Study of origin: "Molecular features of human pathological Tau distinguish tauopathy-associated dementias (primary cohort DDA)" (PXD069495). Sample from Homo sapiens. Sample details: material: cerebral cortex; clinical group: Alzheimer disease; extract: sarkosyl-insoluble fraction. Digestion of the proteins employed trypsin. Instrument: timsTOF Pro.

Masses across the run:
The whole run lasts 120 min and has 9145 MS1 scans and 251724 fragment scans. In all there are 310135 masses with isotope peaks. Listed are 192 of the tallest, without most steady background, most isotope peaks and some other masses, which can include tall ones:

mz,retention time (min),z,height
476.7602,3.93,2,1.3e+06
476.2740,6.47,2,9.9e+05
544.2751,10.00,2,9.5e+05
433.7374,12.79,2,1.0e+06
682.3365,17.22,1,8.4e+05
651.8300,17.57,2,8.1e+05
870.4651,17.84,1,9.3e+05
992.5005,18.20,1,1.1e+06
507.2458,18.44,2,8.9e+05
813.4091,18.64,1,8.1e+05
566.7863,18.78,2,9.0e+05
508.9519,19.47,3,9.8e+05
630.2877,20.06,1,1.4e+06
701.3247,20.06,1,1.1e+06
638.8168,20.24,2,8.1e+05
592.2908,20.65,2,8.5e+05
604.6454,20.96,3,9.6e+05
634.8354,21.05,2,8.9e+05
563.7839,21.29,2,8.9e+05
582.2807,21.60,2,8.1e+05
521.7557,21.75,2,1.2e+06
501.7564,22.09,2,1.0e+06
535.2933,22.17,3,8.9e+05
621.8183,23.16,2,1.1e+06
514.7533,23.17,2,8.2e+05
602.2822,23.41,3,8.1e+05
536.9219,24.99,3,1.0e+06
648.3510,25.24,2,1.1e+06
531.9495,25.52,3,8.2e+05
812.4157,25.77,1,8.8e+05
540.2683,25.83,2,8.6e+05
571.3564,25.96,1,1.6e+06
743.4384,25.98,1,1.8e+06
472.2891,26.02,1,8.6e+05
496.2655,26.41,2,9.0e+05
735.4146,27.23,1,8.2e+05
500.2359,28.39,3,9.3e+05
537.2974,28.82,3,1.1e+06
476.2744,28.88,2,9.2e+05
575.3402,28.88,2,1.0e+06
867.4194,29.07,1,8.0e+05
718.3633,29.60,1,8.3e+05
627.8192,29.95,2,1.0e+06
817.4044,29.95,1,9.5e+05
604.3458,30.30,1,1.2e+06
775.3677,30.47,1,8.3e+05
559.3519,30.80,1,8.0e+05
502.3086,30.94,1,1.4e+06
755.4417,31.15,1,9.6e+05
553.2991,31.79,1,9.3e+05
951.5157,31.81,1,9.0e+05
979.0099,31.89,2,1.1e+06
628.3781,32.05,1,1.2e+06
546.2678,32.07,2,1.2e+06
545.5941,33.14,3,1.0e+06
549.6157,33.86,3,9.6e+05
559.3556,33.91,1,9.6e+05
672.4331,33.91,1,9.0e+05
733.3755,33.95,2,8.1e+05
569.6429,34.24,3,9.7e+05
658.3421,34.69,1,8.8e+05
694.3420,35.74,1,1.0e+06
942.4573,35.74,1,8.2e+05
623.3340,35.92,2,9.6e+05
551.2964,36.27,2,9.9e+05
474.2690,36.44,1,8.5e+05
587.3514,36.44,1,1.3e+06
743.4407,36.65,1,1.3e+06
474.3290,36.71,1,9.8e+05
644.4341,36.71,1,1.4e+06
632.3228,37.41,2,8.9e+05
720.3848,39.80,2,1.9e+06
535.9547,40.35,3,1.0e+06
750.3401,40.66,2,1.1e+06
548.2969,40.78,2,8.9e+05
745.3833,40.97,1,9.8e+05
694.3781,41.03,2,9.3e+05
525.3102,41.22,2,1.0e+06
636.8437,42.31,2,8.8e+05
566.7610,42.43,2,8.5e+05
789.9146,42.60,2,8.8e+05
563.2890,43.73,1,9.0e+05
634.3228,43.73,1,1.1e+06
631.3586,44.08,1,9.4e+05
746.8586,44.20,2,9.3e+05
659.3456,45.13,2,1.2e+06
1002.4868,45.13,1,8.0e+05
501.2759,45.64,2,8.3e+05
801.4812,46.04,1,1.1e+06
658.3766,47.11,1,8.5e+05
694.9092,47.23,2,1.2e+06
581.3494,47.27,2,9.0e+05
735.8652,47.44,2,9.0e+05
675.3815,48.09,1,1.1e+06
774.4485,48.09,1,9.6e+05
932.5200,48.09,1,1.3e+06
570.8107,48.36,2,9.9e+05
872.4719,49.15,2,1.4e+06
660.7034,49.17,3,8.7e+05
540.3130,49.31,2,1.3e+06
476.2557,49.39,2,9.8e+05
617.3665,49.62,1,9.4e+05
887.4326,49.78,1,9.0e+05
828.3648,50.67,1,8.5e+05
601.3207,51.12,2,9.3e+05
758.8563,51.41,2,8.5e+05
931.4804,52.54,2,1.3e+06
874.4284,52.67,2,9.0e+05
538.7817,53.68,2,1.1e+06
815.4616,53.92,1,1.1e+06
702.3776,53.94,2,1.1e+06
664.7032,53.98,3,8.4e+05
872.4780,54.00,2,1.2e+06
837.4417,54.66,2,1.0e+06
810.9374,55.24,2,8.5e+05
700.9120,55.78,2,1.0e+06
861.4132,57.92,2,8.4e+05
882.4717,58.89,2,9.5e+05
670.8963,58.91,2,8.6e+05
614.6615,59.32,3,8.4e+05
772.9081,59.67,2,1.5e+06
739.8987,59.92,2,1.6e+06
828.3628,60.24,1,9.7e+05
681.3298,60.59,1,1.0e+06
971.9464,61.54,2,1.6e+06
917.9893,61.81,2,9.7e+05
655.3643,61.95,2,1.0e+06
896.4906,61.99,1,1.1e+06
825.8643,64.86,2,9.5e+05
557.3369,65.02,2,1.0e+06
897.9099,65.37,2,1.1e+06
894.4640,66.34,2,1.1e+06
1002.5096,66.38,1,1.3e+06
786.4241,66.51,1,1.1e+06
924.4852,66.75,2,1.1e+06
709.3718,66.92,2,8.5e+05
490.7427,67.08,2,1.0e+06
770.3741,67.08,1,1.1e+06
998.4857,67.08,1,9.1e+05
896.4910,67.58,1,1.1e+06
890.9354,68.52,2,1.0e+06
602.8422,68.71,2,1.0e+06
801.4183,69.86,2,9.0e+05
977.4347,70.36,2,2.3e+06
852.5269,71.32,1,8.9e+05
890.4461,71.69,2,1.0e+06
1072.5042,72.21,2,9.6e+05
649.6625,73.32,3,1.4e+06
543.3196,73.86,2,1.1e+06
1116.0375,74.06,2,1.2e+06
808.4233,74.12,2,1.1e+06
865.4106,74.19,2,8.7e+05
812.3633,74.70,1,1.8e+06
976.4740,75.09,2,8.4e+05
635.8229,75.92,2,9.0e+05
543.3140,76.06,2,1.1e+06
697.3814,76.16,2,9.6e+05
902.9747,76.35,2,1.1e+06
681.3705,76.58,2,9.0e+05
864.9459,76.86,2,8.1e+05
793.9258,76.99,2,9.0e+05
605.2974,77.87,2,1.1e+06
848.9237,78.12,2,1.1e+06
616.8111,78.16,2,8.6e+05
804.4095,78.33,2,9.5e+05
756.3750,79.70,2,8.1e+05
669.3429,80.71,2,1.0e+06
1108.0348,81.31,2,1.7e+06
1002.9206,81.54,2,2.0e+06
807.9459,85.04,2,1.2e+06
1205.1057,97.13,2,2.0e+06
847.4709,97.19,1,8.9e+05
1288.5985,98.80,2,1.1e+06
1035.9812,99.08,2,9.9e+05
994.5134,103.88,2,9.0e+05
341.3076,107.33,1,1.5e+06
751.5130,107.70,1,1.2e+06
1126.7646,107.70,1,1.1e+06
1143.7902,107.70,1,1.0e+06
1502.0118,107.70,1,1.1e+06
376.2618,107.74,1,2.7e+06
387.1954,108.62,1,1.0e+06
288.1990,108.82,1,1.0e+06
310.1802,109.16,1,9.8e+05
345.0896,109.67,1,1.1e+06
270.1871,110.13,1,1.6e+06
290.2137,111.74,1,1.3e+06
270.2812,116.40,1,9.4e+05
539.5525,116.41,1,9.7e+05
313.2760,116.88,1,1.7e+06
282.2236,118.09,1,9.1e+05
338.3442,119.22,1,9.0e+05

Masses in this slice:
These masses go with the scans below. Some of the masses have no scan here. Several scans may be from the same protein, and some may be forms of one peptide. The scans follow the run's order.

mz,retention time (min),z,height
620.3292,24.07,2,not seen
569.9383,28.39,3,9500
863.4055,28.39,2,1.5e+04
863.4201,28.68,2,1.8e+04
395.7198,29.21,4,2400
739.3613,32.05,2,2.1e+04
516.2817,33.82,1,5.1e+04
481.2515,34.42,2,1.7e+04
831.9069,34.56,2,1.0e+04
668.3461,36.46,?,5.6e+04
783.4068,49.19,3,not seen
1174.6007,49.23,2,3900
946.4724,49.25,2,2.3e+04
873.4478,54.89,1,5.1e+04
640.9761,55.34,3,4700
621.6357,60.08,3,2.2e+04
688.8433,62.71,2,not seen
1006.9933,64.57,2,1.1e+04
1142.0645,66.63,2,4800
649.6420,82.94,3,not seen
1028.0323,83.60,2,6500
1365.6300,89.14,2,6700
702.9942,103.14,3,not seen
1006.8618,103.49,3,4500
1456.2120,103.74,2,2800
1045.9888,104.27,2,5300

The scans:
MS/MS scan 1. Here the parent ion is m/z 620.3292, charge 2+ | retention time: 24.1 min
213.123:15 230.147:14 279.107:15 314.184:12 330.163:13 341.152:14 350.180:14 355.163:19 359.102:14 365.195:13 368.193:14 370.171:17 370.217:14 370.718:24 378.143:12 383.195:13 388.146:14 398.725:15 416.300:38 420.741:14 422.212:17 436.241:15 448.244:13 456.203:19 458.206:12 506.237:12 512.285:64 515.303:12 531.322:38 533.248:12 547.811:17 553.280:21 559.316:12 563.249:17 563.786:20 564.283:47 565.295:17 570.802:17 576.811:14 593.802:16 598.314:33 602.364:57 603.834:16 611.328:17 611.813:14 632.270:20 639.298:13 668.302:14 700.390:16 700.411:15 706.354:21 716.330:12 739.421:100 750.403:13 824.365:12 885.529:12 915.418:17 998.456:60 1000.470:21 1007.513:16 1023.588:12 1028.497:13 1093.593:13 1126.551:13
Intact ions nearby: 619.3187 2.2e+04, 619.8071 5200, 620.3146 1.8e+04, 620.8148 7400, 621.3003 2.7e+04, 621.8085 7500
Candidates:
* SEGNIHADKIR (confidence 99%)
From: Spectrin beta chain, non-erythrocytic 2 (SPTBN2, O15020)
Peak assignments: 355.163 b7++, 365.195 internal NIH, 370.217 y6++, 388.146 b4, 416.300 y3, 422.212 internal GNIH, 512.285 y9++, 531.322 y4, 576.811 y10++, 602.364 y5, 611.328 prec-H2O++, 611.813 prec-NH3++, 739.421 y6, 824.365 b8, 1023.588 y9

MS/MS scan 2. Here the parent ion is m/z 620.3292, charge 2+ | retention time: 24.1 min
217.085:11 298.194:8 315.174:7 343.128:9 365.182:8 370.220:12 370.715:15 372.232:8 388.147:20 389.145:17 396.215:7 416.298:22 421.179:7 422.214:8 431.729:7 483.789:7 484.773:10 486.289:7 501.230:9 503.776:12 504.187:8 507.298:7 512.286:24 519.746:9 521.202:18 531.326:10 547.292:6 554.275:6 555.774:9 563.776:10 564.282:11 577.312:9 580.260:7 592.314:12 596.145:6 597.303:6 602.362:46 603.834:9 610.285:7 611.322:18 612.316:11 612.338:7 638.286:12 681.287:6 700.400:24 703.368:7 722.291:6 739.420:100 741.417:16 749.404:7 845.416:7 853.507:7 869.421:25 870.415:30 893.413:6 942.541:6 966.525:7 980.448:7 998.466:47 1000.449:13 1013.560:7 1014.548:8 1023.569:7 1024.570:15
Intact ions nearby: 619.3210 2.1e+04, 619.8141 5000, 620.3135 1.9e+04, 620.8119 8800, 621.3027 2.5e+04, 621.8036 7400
The same precursor as scan 1 and at about the same time. The peaks in common include scan 1's b4, y3, y4, y5, y6, y6++, y9 and y9++.
Candidates:
* SEGNIHADKIR (confidence 99%)
From: Spectrin beta chain, non-erythrocytic 2 (SPTBN2, O15020)
Peak assignments: 217.085 b2, 370.220 y6++, 388.147 b4, 416.298 y3, 422.214 internal GNIH, 501.230 b5, 503.776 y9-NH3++, 512.286 y9++, 531.326 y4, 602.362 y5, 611.322 prec-H2O++, 638.286 b6, 739.420 y6, 1023.569 y9

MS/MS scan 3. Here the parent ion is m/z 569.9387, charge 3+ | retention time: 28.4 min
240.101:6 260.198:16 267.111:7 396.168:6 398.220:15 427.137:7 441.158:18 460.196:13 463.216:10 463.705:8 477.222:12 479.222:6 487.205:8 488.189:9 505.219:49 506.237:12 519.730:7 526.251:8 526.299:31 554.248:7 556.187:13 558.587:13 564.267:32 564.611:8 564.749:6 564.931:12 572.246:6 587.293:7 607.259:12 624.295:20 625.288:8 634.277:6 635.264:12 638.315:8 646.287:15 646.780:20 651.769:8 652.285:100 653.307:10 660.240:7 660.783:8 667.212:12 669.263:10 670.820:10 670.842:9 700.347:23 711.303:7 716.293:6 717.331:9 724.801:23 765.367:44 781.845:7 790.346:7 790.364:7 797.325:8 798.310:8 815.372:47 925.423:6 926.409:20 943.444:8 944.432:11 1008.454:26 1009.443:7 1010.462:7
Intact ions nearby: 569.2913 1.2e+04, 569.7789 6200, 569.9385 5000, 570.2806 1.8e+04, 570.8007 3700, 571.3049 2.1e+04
Candidates:
* [Glu->pyro-Glu]-EQQHFLQDC[Propionamide]HELK (confidence 75%)
From: Spectrin beta chain, non-erythrocytic 2 (SPTBN2, O15020), if the peptide is right
Peak assignments: 240.101 b2, 260.198 y2, 267.111 internal HE, 398.220 internal HFL, 427.137 internal DC[Propionamide]H, 441.158 internal C[Propionamide]HE, 463.216 y7-H2O++, 463.705 y7-NH3++, 477.222 a4, 487.205 b4-H2O, 488.189 b4-NH3, 505.219 b4, 526.299 y4, 556.187 internal DC[Propionamide]HE, 564.267 prec-NH3+++, 624.295 a5, 634.277 b5-H2O, 635.264 b5-NH3, 651.769 b10-NH3++, 652.285 b5, 670.820 y10++, 700.347 y5, 716.293 b11-NH3++, 724.801 b11++, 765.367 b6, 790.364 y12-NH3++, 815.372 y6, 925.423 y7-H2O, 926.409 y7-NH3, 943.444 y7, 1008.454 b8

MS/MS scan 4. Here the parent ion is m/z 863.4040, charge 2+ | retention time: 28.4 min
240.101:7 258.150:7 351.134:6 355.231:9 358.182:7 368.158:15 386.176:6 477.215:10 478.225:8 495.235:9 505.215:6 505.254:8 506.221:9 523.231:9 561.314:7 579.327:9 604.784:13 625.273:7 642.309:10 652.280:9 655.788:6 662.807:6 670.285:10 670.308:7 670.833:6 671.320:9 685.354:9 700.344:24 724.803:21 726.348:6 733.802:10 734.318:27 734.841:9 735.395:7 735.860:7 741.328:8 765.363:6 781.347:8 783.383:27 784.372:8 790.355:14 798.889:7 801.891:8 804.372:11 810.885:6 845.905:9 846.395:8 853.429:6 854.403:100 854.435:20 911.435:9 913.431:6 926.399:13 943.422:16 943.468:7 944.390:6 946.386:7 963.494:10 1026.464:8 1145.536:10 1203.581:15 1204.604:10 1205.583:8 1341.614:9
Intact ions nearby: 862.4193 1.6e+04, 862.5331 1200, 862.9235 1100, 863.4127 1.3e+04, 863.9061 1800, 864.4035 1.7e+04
Candidates:
* EQQHFLQDC[Propionamide]HELK (confidence 99%)
From: Spectrin beta chain, non-erythrocytic 2 (SPTBN2, O15020)
Peak assignments: 240.101 b2-H2O, 368.158 b3-H2O, 505.215 b4-H2O, 523.231 b4, 652.280 b5-H2O, 670.285 b5, 670.833 y10++, 700.344 y5, 724.803 b11-H2O++, 726.348 y11-NH3++, 733.802 b11++, 734.841 y11++, 765.363 b6-H2O, 781.347 b12-H2O++, 783.383 b6, 790.355 b12++, 798.889 y12++, 854.403 prec-H2O++, 911.435 b7, 926.399 y7-NH3, 943.422 y7, 1026.464 b8, 1203.581 y9
Further peaks fit a co-eluting peptide: LIQSHPESAEDLQEK/2 at m/z 862.43, with 355.231 b3, 579.327 b5, 963.494 b9, 1145.536 y10

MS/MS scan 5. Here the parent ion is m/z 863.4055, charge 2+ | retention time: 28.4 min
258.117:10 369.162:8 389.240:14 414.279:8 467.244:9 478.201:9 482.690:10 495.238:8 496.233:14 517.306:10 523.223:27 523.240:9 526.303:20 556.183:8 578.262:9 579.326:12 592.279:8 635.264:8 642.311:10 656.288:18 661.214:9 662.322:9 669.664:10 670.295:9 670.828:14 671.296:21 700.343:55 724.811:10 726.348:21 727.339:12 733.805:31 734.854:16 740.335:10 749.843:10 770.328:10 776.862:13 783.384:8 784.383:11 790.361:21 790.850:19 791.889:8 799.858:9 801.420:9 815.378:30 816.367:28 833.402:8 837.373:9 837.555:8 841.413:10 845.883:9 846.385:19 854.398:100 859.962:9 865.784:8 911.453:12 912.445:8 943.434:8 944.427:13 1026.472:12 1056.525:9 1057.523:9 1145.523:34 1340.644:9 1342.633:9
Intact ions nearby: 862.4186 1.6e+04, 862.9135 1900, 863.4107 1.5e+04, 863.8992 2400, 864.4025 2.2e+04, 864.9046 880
Same precursor as scan 4 and at about the same time. The peaks in common include scan 4's b7, b8, b11++, b12++, y5, y7, y10++ and y11++.
Candidates:
* EQQHFLQDC[Propionamide]HELK (confidence 99%)
From: Spectrin beta chain, non-erythrocytic 2 (SPTBN2, O15020)
Peak assignments: 389.240 y3, 523.223 b4, 526.303 y4, 556.183 internal DC[Propionamide]HE, 662.322 y10-NH3++, 670.295 b5, 670.828 y10++, 700.343 y5, 724.811 b11-H2O++, 726.348 y11-NH3++, 733.805 b11++, 734.854 y11++, 783.384 b6, 790.361 b12++, 815.378 y6, 854.398 prec-H2O++, 911.453 b7, 943.434 y7, 1026.472 b8, 1056.525 y8, 1057.523 y8 iso1, 1340.644 y10

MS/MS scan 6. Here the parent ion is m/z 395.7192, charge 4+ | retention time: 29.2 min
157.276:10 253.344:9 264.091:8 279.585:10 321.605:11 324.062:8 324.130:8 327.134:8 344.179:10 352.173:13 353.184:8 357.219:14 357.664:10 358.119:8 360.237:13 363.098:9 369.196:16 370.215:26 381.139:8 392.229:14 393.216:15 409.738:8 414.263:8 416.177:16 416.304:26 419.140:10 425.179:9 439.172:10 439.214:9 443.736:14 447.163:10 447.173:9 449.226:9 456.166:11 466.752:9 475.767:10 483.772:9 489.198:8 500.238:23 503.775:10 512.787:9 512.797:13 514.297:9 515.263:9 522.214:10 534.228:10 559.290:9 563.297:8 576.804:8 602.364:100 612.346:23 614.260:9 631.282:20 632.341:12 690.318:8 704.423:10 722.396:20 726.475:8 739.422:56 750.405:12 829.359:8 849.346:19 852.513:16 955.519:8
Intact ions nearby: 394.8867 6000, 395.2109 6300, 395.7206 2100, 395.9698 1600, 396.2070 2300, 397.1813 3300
Relative to scan 1, the neutral mass is about 340.20 Da heavier. Recurring here: that scan's y3, y5, y6, y6++ and y10++.
Candidates:
* QLVSEGNIHADKIR (confidence 90%)
From: Spectrin beta chain, non-erythrocytic 2 (SPTBN2, O15020)
Peak assignments: 324.130 internal HAD, 370.215 y6++, 416.304 y3, 483.772 y8++, 503.775 y9-NH3++, 514.297 y4-NH3, 576.804 y10++, 602.364 y5, 722.396 y6-NH3, 739.422 y6, 852.513 y7

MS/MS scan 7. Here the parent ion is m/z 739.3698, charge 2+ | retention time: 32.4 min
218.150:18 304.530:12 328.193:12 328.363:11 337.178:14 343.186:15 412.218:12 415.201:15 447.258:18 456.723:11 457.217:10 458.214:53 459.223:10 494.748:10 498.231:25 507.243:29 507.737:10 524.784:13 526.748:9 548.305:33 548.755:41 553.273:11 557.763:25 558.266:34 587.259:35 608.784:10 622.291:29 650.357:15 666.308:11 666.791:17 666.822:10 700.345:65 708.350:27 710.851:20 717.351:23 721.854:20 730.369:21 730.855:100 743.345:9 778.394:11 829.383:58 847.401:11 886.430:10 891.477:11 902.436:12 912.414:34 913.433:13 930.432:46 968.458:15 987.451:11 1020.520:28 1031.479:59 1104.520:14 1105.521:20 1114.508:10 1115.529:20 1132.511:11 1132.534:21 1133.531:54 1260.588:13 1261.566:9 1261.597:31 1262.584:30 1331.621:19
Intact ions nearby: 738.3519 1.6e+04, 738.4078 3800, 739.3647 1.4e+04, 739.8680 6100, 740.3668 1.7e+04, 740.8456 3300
Candidates:
* RWDELETTTQAK (confidence 99%)
From: Spectrin beta chain, non-erythrocytic 2 (SPTBN2, O15020)
Peak assignments: 218.150 y2, 343.186 b2, 415.201 b6++, 447.258 y4, 458.214 b3, 507.243 b8-H2O++, 548.305 y5, 557.763 b9-H2O++, 558.266 b9-H2O++ iso1, 587.259 b4, 622.291 b10-NH3++, 666.308 b11++, 700.345 b5, 730.369 prec-H2O++, 730.855 prec-NH3++, 778.394 y7, 829.383 b6, 891.477 y8, 902.436 a7, 912.414 b7-H2O, 930.432 b7, 1020.520 y9, 1031.479 b8, 1114.508 b9-H2O, 1132.534 b9, 1260.588 b10, 1331.621 b11

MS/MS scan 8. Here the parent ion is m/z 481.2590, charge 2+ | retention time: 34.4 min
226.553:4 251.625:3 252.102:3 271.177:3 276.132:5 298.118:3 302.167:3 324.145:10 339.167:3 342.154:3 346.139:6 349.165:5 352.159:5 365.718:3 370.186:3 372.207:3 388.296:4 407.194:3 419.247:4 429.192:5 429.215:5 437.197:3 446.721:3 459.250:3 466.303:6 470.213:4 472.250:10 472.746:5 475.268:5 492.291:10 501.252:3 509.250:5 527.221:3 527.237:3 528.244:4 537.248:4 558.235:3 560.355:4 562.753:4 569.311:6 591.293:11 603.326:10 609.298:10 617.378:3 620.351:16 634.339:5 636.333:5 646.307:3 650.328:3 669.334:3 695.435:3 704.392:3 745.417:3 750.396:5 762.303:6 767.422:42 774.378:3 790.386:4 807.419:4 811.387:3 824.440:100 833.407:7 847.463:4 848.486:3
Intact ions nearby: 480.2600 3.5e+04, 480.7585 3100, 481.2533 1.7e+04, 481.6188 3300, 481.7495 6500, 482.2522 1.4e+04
Candidates:
* HGFQGFLR (confidence 99%)
From: Spectrin beta chain, non-erythrocytic 2 (SPTBN2, O15020)
Peak assignments: 271.177 y2-NH3, 276.132 internal FQ, 302.167 y5-NH3++, 324.145 b3-H2O, 342.154 b3, 470.213 b4, 472.250 prec-H2O++, 475.268 y4-NH3, 492.291 y4, 527.237 b5, 603.326 y5-NH3, 620.351 y5, 750.396 y6-NH3, 767.422 y6, 807.419 y7-NH3, 824.440 y7

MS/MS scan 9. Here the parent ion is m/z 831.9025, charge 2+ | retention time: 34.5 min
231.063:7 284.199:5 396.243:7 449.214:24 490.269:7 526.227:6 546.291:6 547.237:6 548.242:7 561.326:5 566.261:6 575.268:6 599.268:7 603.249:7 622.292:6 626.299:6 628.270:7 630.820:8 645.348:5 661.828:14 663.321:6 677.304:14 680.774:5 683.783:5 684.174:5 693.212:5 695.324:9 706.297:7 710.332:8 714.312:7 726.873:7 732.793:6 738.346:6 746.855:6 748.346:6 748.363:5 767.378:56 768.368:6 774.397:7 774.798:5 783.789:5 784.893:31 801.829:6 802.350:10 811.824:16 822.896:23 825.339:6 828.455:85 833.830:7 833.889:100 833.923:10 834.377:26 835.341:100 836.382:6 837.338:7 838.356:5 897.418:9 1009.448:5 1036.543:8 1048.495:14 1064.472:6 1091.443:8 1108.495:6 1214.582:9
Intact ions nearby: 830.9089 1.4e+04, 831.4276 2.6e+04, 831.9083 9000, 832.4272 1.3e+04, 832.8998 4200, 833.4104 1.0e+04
Candidates:
* EYRPC[Propionamide]DPQLVSER (confidence 90%)
From: Spectrin beta chain, non-erythrocytic 2 (SPTBN2, O15020)
Peak assignments: 449.214 b3, 767.378 y12++, 822.896 prec-H2O++, 828.455 y7, 835.341 b6, 1214.582 y10

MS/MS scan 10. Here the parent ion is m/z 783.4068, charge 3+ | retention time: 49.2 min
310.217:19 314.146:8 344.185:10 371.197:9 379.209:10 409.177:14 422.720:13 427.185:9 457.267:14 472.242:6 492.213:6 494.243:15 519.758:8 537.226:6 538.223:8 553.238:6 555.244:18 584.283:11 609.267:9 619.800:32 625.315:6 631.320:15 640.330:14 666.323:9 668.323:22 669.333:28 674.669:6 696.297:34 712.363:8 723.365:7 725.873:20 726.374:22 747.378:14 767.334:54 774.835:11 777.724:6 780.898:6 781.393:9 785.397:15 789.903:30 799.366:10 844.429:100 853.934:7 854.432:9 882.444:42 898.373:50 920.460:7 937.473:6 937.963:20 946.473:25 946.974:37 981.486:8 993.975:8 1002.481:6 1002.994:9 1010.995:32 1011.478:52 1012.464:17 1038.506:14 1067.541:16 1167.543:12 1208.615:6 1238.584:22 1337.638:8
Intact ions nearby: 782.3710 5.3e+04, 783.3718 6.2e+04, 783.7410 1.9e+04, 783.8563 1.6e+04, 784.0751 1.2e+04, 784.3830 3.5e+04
Candidates:
* LTLEQGQQLVAEGHPGASQASAR (confidence 99%)
From: Spectrin beta chain, non-erythrocytic 2 (SPTBN2, O15020)
Peak assignments: 310.217 b3-H2O, 314.146 internal QGQ, 344.185 internal TLE, 422.720 y9++, 457.267 b4, 472.242 internal TLEQ, 519.758 y11++, 584.283 y12++, 619.800 y13++, 625.315 b6-NH3, 669.333 y14++, 725.873 y15++, 726.374 y15++ iso1, 747.378 y8, 777.724 prec-NH3+++, 780.898 y16-H2O++, 781.393 y16-NH3++, 789.903 y16++, 844.429 y9, 853.934 y17++, 854.432 y17++ iso1, 882.444 y18++, 937.473 y19-H2O++, 937.963 y19-NH3++, 946.473 y19++, 946.974 y19++ iso1, 981.486 y10, 1002.481 y20-NH3++, 1010.995 y20++, 1038.506 y11, 1067.541 y21++, 1167.543 y12, 1238.584 y13

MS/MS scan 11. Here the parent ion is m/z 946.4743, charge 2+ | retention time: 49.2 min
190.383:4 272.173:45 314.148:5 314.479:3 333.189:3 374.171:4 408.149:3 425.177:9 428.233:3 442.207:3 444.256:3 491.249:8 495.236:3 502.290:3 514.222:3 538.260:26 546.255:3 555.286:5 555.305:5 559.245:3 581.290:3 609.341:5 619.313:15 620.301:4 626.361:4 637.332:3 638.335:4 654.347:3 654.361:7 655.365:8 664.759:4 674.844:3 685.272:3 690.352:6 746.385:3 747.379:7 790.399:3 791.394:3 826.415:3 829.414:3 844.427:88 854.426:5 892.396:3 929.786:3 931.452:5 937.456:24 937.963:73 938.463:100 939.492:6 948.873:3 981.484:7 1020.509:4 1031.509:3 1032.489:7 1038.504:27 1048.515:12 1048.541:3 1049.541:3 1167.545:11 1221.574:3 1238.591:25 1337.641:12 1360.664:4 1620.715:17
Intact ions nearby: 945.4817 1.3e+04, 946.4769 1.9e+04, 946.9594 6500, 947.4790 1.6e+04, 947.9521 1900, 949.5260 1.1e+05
Relative to scan 10, this peptide measures about 456.26 Da lighter. Shared peaks include that scan's y8, y9, y10, y11, y12 and y13.
Candidates:
* QGQQLVAEGHPGASQASAR (confidence 99%)
From: Spectrin beta chain, non-erythrocytic 2 (SPTBN2, O15020)
Peak assignments: 314.148 b3, 333.189 y3, 425.177 b4-NH3, 442.207 b4, 491.249 y10++, 538.260 b5-NH3, 555.286 b5, 619.313 y6, 626.361 a6, 637.332 b6-NH3, 654.361 b6, 690.352 y7, 747.379 y8, 826.415 y9-H2O, 844.427 y9, 854.426 b8, 937.456 prec-H2O++, 937.963 prec-NH3++, 938.463 prec-NH3++ iso1, 981.484 y10, 1020.509 y11-H2O, 1031.509 b10-NH3, 1038.504 y11, 1048.515 b10, 1167.545 y12, 1221.574 y13-NH3, 1238.591 y13, 1337.641 y14, 1360.664 b14

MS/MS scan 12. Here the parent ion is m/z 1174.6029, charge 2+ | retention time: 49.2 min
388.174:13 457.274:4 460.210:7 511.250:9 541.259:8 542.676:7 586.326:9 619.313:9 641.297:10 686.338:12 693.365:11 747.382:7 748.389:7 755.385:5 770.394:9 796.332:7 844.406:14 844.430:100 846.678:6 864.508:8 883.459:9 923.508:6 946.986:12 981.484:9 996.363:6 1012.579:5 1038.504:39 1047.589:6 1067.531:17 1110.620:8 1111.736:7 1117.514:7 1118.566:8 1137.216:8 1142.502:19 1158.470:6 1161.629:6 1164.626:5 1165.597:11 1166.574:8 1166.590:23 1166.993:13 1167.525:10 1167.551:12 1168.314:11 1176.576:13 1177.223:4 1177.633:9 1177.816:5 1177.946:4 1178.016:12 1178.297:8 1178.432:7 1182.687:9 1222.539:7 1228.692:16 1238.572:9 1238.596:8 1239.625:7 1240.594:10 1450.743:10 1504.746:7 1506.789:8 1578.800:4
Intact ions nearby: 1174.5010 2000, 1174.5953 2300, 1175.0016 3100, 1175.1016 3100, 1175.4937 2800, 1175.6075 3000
Same neutral mass as scan 10, at another charge and at about the same time. Recurring here: scan 10's b4, y8, y9, y10, y11, y12, y13 and y21++.
Candidates:
* LTLEQGQQLVAEGHPGASQASAR (confidence 99%)
From: Spectrin beta chain, non-erythrocytic 2 (SPTBN2, O15020)
Peak assignments: 457.274 b4, 511.250 y11-NH3++, 619.313 y6, 747.382 y8, 770.394 b7, 844.430 y9, 981.484 y10, 1038.504 y11, 1067.531 y21++, 1110.620 b10, 1164.626 b11-NH3, 1165.597 prec-H2O++, 1167.551 y12, 1238.596 y13, 1450.743 y15, 1504.746 b14, 1578.800 y16

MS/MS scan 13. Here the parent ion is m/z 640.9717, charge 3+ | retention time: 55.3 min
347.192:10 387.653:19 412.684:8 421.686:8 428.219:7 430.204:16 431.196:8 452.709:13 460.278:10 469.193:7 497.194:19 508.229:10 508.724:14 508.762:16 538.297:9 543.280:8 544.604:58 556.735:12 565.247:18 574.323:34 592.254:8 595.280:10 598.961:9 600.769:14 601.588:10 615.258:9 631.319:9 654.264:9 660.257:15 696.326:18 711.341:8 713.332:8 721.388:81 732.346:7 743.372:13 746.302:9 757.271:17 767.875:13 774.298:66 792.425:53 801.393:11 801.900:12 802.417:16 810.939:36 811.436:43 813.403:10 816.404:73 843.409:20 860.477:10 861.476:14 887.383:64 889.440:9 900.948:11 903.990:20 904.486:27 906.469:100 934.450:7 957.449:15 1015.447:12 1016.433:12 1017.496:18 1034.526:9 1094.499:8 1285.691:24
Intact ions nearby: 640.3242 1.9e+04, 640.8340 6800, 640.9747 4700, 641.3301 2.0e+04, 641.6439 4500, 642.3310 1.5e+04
Candidates:
* C[Propionamide]NAHYNLQNAFNLAEK (confidence 99%)
From: Spectrin beta chain, non-erythrocytic 2 (SPTBN2, O15020)
Peak assignments: 347.192 y3, 387.653 b6++, 460.278 y4, 497.194 b4, 508.229 b8++, 508.762 y9-H2O++, 556.735 b9-NH3++, 565.247 b9++, 574.323 y5, 592.254 b10-NH3++, 600.769 b10++, 660.257 b5, 721.388 y6, 746.302 a6, 757.271 b6-NH3, 774.298 b6, 792.425 y7, 887.383 b7, 889.440 y8-NH3, 906.469 y8, 1015.447 b8, 1017.496 y9-NH3, 1034.526 y9

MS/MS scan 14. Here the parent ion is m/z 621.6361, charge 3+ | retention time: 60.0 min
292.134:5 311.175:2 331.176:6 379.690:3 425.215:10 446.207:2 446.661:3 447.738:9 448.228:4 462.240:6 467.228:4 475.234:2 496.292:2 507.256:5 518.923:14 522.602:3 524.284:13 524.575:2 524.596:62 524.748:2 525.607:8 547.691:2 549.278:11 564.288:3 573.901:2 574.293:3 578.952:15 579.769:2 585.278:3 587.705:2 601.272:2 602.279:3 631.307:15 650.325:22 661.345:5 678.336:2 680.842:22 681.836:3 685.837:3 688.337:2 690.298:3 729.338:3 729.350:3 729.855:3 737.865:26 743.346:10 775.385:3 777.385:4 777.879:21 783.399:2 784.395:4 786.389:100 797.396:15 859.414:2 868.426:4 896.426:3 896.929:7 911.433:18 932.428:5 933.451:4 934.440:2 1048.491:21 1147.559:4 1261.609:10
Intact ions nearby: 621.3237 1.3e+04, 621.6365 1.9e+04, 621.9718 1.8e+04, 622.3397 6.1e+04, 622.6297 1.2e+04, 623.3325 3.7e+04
Candidates:
* AGYPNVNVHNFTTSWR (confidence 99%)
From: Spectrin beta chain, non-erythrocytic 2 (SPTBN2, O15020)
Peak assignments: 292.134 b3, 425.215 internal PNVN, 448.228 y3, 524.284 internal PNVNV, 524.596 y13+++, 524.748 y8++, 549.278 y4, 574.293 y9++, 578.952 y14+++, 585.278 b6-NH3, 631.307 y10++, 650.325 y5, 661.345 internal PNVNVH, 680.842 y11++, 729.350 y12-NH3++, 729.855 y12-NH3++ iso1, 737.865 y12++, 743.346 b14-NH3++, 777.385 y13-H2O++, 777.879 y13-NH3++, 786.389 y13++, 797.396 y6, 859.414 y14-NH3++, 896.426 y15++, 911.433 y7, 934.440 b9-H2O, 1048.491 y8, 1147.559 y9, 1261.609 y10

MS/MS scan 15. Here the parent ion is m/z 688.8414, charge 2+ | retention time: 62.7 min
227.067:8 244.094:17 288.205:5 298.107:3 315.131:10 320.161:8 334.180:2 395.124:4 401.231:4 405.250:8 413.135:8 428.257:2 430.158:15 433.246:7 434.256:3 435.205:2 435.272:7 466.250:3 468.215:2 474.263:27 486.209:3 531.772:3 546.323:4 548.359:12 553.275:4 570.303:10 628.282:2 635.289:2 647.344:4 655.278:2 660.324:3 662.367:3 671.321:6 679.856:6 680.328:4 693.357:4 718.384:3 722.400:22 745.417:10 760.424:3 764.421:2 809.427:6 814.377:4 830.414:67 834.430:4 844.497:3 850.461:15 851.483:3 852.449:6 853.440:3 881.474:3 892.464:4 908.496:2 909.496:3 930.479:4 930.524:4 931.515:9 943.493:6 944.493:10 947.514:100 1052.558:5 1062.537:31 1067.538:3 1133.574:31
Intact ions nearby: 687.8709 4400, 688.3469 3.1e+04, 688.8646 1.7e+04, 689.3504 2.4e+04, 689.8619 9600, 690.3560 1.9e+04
Candidates:
* DQADPQC[Propionamide]LFLR (confidence 99%)
From: Spectrin beta chain, non-erythrocytic 2 (SPTBN2, O15020)
Peak assignments: 227.067 b2-NH3, 244.094 b2, 288.205 y2, 298.107 b3-NH3, 315.131 b3, 413.135 b4-NH3, 430.158 b4, 435.205 internal C[Propionamide]LF, 435.272 y3, 474.263 y7++, 531.772 y8++, 548.359 y4, 655.278 b6, 680.328 prec-NH3++, 722.400 y5, 850.461 y6, 930.479 y7-NH3, 947.514 y7, 1062.537 y8, 1133.574 y9

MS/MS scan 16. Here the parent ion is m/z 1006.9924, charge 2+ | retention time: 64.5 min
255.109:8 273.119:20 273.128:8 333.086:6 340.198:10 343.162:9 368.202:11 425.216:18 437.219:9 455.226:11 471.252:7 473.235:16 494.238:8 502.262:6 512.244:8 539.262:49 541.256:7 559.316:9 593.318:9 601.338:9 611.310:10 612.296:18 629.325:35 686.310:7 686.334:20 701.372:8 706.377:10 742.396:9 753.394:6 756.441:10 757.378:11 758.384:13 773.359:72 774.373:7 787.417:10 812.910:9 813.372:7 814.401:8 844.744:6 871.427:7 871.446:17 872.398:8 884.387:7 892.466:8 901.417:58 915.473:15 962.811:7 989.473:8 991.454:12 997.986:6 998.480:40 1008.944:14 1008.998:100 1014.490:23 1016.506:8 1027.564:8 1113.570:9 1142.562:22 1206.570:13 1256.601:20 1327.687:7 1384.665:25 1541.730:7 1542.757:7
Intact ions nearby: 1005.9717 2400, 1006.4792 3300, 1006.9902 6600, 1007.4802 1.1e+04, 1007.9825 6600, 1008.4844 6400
Candidates:
* ANSLSGVQNQLQSFNSYR (confidence 99%)
From: Spectrin beta chain, non-erythrocytic 2 (SPTBN2, O15020)
Peak assignments: 255.109 b3-H2O, 273.119 b3, 425.216 y3, 455.226 b5-H2O, 473.235 b5, 512.244 b6-H2O, 539.262 y4, 611.310 b7-H2O, 612.296 b7-NH3, 629.325 b7, 686.334 y5, 757.378 b8, 773.359 y6, 814.401 y14++, 871.427 b9, 884.387 y7-NH3, 901.417 y7, 997.986 prec-H2O++, 998.480 prec-NH3++, 1014.490 y8, 1142.562 y9, 1256.601 y10, 1384.665 y11

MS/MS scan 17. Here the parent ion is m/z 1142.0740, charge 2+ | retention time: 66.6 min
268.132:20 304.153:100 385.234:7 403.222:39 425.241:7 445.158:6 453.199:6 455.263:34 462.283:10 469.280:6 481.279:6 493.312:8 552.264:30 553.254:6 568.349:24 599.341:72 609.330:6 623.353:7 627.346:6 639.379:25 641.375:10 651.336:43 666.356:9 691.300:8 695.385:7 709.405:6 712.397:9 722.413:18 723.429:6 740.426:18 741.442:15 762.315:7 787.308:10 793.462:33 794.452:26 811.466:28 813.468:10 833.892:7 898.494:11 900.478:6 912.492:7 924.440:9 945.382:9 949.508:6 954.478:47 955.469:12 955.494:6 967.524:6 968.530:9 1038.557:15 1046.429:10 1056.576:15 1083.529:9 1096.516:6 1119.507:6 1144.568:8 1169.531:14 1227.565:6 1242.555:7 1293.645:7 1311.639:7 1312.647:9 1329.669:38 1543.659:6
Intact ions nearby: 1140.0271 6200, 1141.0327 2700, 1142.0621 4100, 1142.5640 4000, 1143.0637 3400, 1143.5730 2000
Candidates:
* VVNAAIATASSASGEPEEPVVPST (confidence 99%)
From: Spectrin beta chain, non-erythrocytic 2 (SPTBN2, O15020)
Peak assignments: 304.153 y3, 403.222 y4, 425.241 internal EPVV, 453.199 internal PEEP, 455.263 b5, 552.264 internal PEEPV, 568.349 b6, 599.341 y6, 639.379 b7, 651.336 internal PEEPVV, 722.413 b8-H2O, 740.426 b8, 793.462 b9-H2O, 794.452 b9-NH3, 811.466 b9, 898.494 b10, 954.478 y9, 967.524 b11-H2O, 1038.557 b12-H2O, 1056.576 b12, 1083.529 y10, 1227.565 y12, 1311.639 b15-H2O, 1312.647 b15-NH3, 1329.669 b15

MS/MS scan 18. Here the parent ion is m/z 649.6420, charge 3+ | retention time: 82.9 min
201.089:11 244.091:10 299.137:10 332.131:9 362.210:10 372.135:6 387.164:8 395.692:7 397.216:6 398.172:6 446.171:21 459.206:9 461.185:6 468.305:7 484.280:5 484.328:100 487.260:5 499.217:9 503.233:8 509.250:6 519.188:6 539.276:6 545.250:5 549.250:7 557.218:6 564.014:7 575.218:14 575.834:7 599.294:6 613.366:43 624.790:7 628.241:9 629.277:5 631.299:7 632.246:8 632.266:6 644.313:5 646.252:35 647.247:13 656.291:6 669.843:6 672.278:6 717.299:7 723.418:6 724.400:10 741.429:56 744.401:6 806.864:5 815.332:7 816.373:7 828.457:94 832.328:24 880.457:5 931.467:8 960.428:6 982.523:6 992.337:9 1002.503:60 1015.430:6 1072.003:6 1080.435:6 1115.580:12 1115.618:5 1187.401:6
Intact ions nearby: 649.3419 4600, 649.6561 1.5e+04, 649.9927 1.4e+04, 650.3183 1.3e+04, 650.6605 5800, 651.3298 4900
Candidates:
* DAGMAEAWLC[Propionamide]SQEPLVR (confidence 99%)
From: Spectrin beta chain, non-erythrocytic 2 (SPTBN2, O15020)
Peak assignments: 201.089 internal AE, 244.091 b3, 362.210 y6-H2O++, 387.164 internal EAW, 446.171 b5, 484.328 y4, 519.188 internal C[Propionamide]SQE, 545.250 internal AWLC[Propionamide], 575.218 b6, 613.366 y5, 628.241 b7-H2O, 646.252 b7, 723.418 y6-H2O, 724.400 y6-NH3, 741.429 y6, 828.457 y7, 832.328 b8, 1002.503 y8, 1115.580 y9

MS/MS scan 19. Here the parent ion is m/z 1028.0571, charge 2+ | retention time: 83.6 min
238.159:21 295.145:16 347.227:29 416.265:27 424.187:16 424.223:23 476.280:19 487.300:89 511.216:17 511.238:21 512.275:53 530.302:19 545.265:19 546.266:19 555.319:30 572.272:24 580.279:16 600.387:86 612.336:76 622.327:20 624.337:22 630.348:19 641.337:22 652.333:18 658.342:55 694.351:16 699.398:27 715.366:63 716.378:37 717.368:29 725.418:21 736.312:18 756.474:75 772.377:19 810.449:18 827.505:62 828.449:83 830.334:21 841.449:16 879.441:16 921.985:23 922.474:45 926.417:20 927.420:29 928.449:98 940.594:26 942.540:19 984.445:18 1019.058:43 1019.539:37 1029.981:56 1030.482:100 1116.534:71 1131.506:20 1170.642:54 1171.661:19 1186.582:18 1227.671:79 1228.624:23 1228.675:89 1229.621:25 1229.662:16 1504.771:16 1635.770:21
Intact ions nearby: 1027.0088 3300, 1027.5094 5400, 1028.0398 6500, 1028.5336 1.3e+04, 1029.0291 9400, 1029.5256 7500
Candidates:
* VIESTQGLGN[Deamidated]DLAGVLALQR (confidence 90%)
From: Spectrin beta chain, non-erythrocytic 2 (SPTBN2, O15020)
Peak assignments: 416.265 y3, 487.300 y4, 512.275 b5-H2O, 600.387 y5, 630.348 a6, 658.342 b6, 699.398 y14++, 715.366 b7, 756.474 y7, 810.449 b8-H2O, 827.505 y8, 828.449 b8, 921.985 y18++, 940.594 y9, 1019.058 prec-H2O++, 1019.539 prec-NH3++, 1170.642 y11, 1227.671 y12, 1228.624 b12, 1228.675 y12 iso1, 1229.621 b12 iso1

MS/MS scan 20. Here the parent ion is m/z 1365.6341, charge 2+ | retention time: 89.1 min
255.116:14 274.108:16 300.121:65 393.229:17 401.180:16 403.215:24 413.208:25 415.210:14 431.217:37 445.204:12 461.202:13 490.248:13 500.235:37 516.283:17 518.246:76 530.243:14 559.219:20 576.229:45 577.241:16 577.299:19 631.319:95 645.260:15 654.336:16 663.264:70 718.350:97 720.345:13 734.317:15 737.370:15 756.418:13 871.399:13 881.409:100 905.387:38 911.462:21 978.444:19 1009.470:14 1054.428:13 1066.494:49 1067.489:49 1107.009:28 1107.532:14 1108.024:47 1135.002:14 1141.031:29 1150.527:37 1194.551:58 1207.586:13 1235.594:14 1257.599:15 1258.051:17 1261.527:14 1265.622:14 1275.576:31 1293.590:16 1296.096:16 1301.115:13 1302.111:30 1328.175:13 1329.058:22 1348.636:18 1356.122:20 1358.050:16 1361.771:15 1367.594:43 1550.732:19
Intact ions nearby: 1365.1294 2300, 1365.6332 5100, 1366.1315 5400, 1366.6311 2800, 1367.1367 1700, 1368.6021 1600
Candidates: no confident match

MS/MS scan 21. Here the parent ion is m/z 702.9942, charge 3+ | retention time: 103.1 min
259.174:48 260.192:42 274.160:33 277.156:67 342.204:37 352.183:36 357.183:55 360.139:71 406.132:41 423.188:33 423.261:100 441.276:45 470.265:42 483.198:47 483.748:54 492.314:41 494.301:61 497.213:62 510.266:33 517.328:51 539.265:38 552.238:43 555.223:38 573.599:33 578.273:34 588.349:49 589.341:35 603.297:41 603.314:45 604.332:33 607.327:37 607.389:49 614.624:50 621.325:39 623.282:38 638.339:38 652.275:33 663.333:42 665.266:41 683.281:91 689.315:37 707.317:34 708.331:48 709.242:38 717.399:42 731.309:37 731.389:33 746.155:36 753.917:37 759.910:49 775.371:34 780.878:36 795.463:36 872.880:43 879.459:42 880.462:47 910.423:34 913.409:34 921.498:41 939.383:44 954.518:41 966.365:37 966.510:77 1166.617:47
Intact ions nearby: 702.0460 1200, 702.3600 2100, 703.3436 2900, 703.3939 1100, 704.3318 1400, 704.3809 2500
Candidates:
* VFQDLLYLMDWMEEM[Oxidation]K (confidence 90%)
From: Spectrin beta chain, non-erythrocytic 2 (SPTBN2, O15020)
Peak assignments: 423.188 y3, 552.238 y4, 603.314 b5, 665.266 y5-H2O, 683.281 y5, 879.459 b7, 966.365 y7-H2O

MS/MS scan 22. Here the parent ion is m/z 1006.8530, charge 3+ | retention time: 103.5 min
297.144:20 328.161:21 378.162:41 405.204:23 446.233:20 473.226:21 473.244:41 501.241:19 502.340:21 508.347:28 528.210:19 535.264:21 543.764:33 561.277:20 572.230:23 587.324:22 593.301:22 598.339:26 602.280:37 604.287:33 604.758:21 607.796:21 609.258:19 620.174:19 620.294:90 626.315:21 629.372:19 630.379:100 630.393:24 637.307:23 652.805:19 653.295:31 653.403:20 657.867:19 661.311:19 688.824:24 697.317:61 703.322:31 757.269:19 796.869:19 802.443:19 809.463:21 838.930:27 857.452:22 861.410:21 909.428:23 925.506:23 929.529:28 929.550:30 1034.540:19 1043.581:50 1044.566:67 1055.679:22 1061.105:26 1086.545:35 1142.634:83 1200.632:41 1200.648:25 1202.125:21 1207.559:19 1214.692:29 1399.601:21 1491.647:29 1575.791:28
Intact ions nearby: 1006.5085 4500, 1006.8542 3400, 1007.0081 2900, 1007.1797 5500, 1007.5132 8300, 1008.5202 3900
Candidates:
* FETLEPEM[Oxidation]NTLAAQITAVNDIAEQLLK (confidence 90%)
From: Spectrin beta chain, non-erythrocytic 2 (SPTBN2, O15020)
Peak assignments: 378.162 b3, 473.226 internal ETLE, 473.244 b4-H2O, 598.339 y11-H2O++, 602.280 b5-H2O, 620.294 b5, 630.379 y5, 657.867 y12++, 929.529 y8, 1043.581 y9, 1142.634 y10

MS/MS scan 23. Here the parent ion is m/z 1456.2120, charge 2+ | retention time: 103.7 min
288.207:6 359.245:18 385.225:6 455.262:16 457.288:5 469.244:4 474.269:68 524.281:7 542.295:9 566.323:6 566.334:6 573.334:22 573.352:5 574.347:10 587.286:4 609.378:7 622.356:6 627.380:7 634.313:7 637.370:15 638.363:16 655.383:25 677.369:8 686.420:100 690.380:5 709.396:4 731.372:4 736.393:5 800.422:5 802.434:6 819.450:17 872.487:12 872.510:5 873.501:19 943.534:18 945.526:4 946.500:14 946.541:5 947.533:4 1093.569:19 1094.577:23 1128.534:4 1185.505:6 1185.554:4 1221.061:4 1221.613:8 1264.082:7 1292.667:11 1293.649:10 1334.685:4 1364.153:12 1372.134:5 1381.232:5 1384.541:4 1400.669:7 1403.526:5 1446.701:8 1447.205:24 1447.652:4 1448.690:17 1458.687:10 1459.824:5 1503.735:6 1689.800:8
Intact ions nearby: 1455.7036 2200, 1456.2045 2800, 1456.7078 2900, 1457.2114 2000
Candidates:
* LAQAASLYQFQADANDMEAWLVDALR selected as M+1 (confidence 95%)
From: Spectrin beta chain, non-erythrocytic 2 (SPTBN2, O15020)
Peak assignments: 288.207 y2, 359.245 y3, 455.262 b5, 474.269 y4, 524.281 b6-H2O, 542.295 b6, 573.334 y5, 627.380 a7, 637.370 b7-H2O, 638.363 b7-NH3, 655.383 b7, 686.420 y6, 800.422 b8-H2O, 872.510 y7, 943.534 y8, 946.500 b9, 1093.569 b10, 1094.577 b10 iso1, 1128.534 y19++, 1221.613 b11, 1264.082 y22++, 1292.667 b12, 1446.701 prec-H2O++, 1447.205 prec-NH3++, 1503.735 y13, 1689.800 y15

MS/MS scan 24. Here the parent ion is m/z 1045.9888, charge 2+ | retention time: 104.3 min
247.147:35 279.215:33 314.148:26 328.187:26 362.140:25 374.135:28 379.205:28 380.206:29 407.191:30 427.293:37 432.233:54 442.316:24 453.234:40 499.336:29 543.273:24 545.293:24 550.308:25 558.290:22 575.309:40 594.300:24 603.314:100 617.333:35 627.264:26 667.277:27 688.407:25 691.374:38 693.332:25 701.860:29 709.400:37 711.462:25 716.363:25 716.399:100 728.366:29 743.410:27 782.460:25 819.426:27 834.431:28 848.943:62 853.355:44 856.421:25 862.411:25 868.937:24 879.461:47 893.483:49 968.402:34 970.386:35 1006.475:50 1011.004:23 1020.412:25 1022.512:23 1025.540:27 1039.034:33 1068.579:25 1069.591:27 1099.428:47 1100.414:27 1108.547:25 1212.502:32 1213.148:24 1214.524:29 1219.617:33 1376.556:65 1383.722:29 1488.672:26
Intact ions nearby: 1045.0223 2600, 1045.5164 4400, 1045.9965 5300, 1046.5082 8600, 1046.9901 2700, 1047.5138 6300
Against scan 21, this peptide measures about 16.00 Da lighter. Recurring here: scan 21's b5 and b7. Shifted by that mass: scan 21's y3 to 407.191, y5 to 667.277.
Candidates:
* VFQDLLYLMDWMEEMK (confidence 99%)
From: Spectrin beta chain, non-erythrocytic 2 (SPTBN2, O15020)
Peak assignments: 247.147 b2, 407.191 y3, 603.314 b5, 667.277 y5, 688.407 a6, 716.399 b6, 853.355 y6, 879.461 b7, 968.402 y7, 1099.428 y8, 1212.502 y9, 1488.672 y11

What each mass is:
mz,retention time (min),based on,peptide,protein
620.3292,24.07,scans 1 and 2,SEGNIHADKIR,SPTBN2
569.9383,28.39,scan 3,[Glu->pyro-Glu]-EQQHFLQDC[Propionamide]HELK (uncertain),"SPTBN2, if the peptide is right"
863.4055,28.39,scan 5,EQQHFLQDC[Propionamide]HELK,SPTBN2
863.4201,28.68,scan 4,EQQHFLQDC[Propionamide]HELK,SPTBN2
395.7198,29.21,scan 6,QLVSEGNIHADKIR,SPTBN2
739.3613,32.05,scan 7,RWDELETTTQAK,SPTBN2
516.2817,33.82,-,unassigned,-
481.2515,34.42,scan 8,HGFQGFLR,SPTBN2
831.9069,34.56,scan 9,EYRPC[Propionamide]DPQLVSER,SPTBN2
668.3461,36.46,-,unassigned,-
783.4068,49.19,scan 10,LTLEQGQQLVAEGHPGASQASAR,SPTBN2
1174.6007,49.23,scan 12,LTLEQGQQLVAEGHPGASQASAR,SPTBN2
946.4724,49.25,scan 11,QGQQLVAEGHPGASQASAR,SPTBN2
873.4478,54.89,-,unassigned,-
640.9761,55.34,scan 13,C[Propionamide]NAHYNLQNAFNLAEK,SPTBN2
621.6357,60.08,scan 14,AGYPNVNVHNFTTSWR,SPTBN2
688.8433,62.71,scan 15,DQADPQC[Propionamide]LFLR,SPTBN2
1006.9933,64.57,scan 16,ANSLSGVQNQLQSFNSYR,SPTBN2
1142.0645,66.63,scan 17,VVNAAIATASSASGEPEEPVVPST,SPTBN2
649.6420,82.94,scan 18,DAGMAEAWLC[Propionamide]SQEPLVR,SPTBN2
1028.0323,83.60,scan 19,VIESTQGLGN[Deamidated]DLAGVLALQR,SPTBN2
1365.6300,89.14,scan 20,unassigned,-
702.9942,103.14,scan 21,VFQDLLYLMDWMEEM[Oxidation]K,SPTBN2
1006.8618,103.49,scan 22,FETLEPEM[Oxidation]NTLAAQITAVNDIAEQLLK,SPTBN2
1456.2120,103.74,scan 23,LAQAASLYQFQADANDMEAWLVDALR selected as M+1,SPTBN2
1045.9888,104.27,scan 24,VFQDLLYLMDWMEEMK,SPTBN2

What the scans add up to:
- Scans 1, 2, 4, 5, 6, 7, 8, 9, 10, 11, 12, 13, 14, 15, 16, 17, 18, 19, 21, 22, 23 and 24: 18 peptides of Spectrin beta chain, non-erythrocytic 2 (SPTBN2, O15020). These scans cover residues 191-206, 231-246, 334-351, 536-551, 603-615, 699-721, 743-768, 894-920, 980-999, 1134-1144, 1172-1179, 1237-1250, 1279-1291, 1364-1375, 2021-2037 and 2322-2345 of its 2390 residues. Scan 3 may belong here too.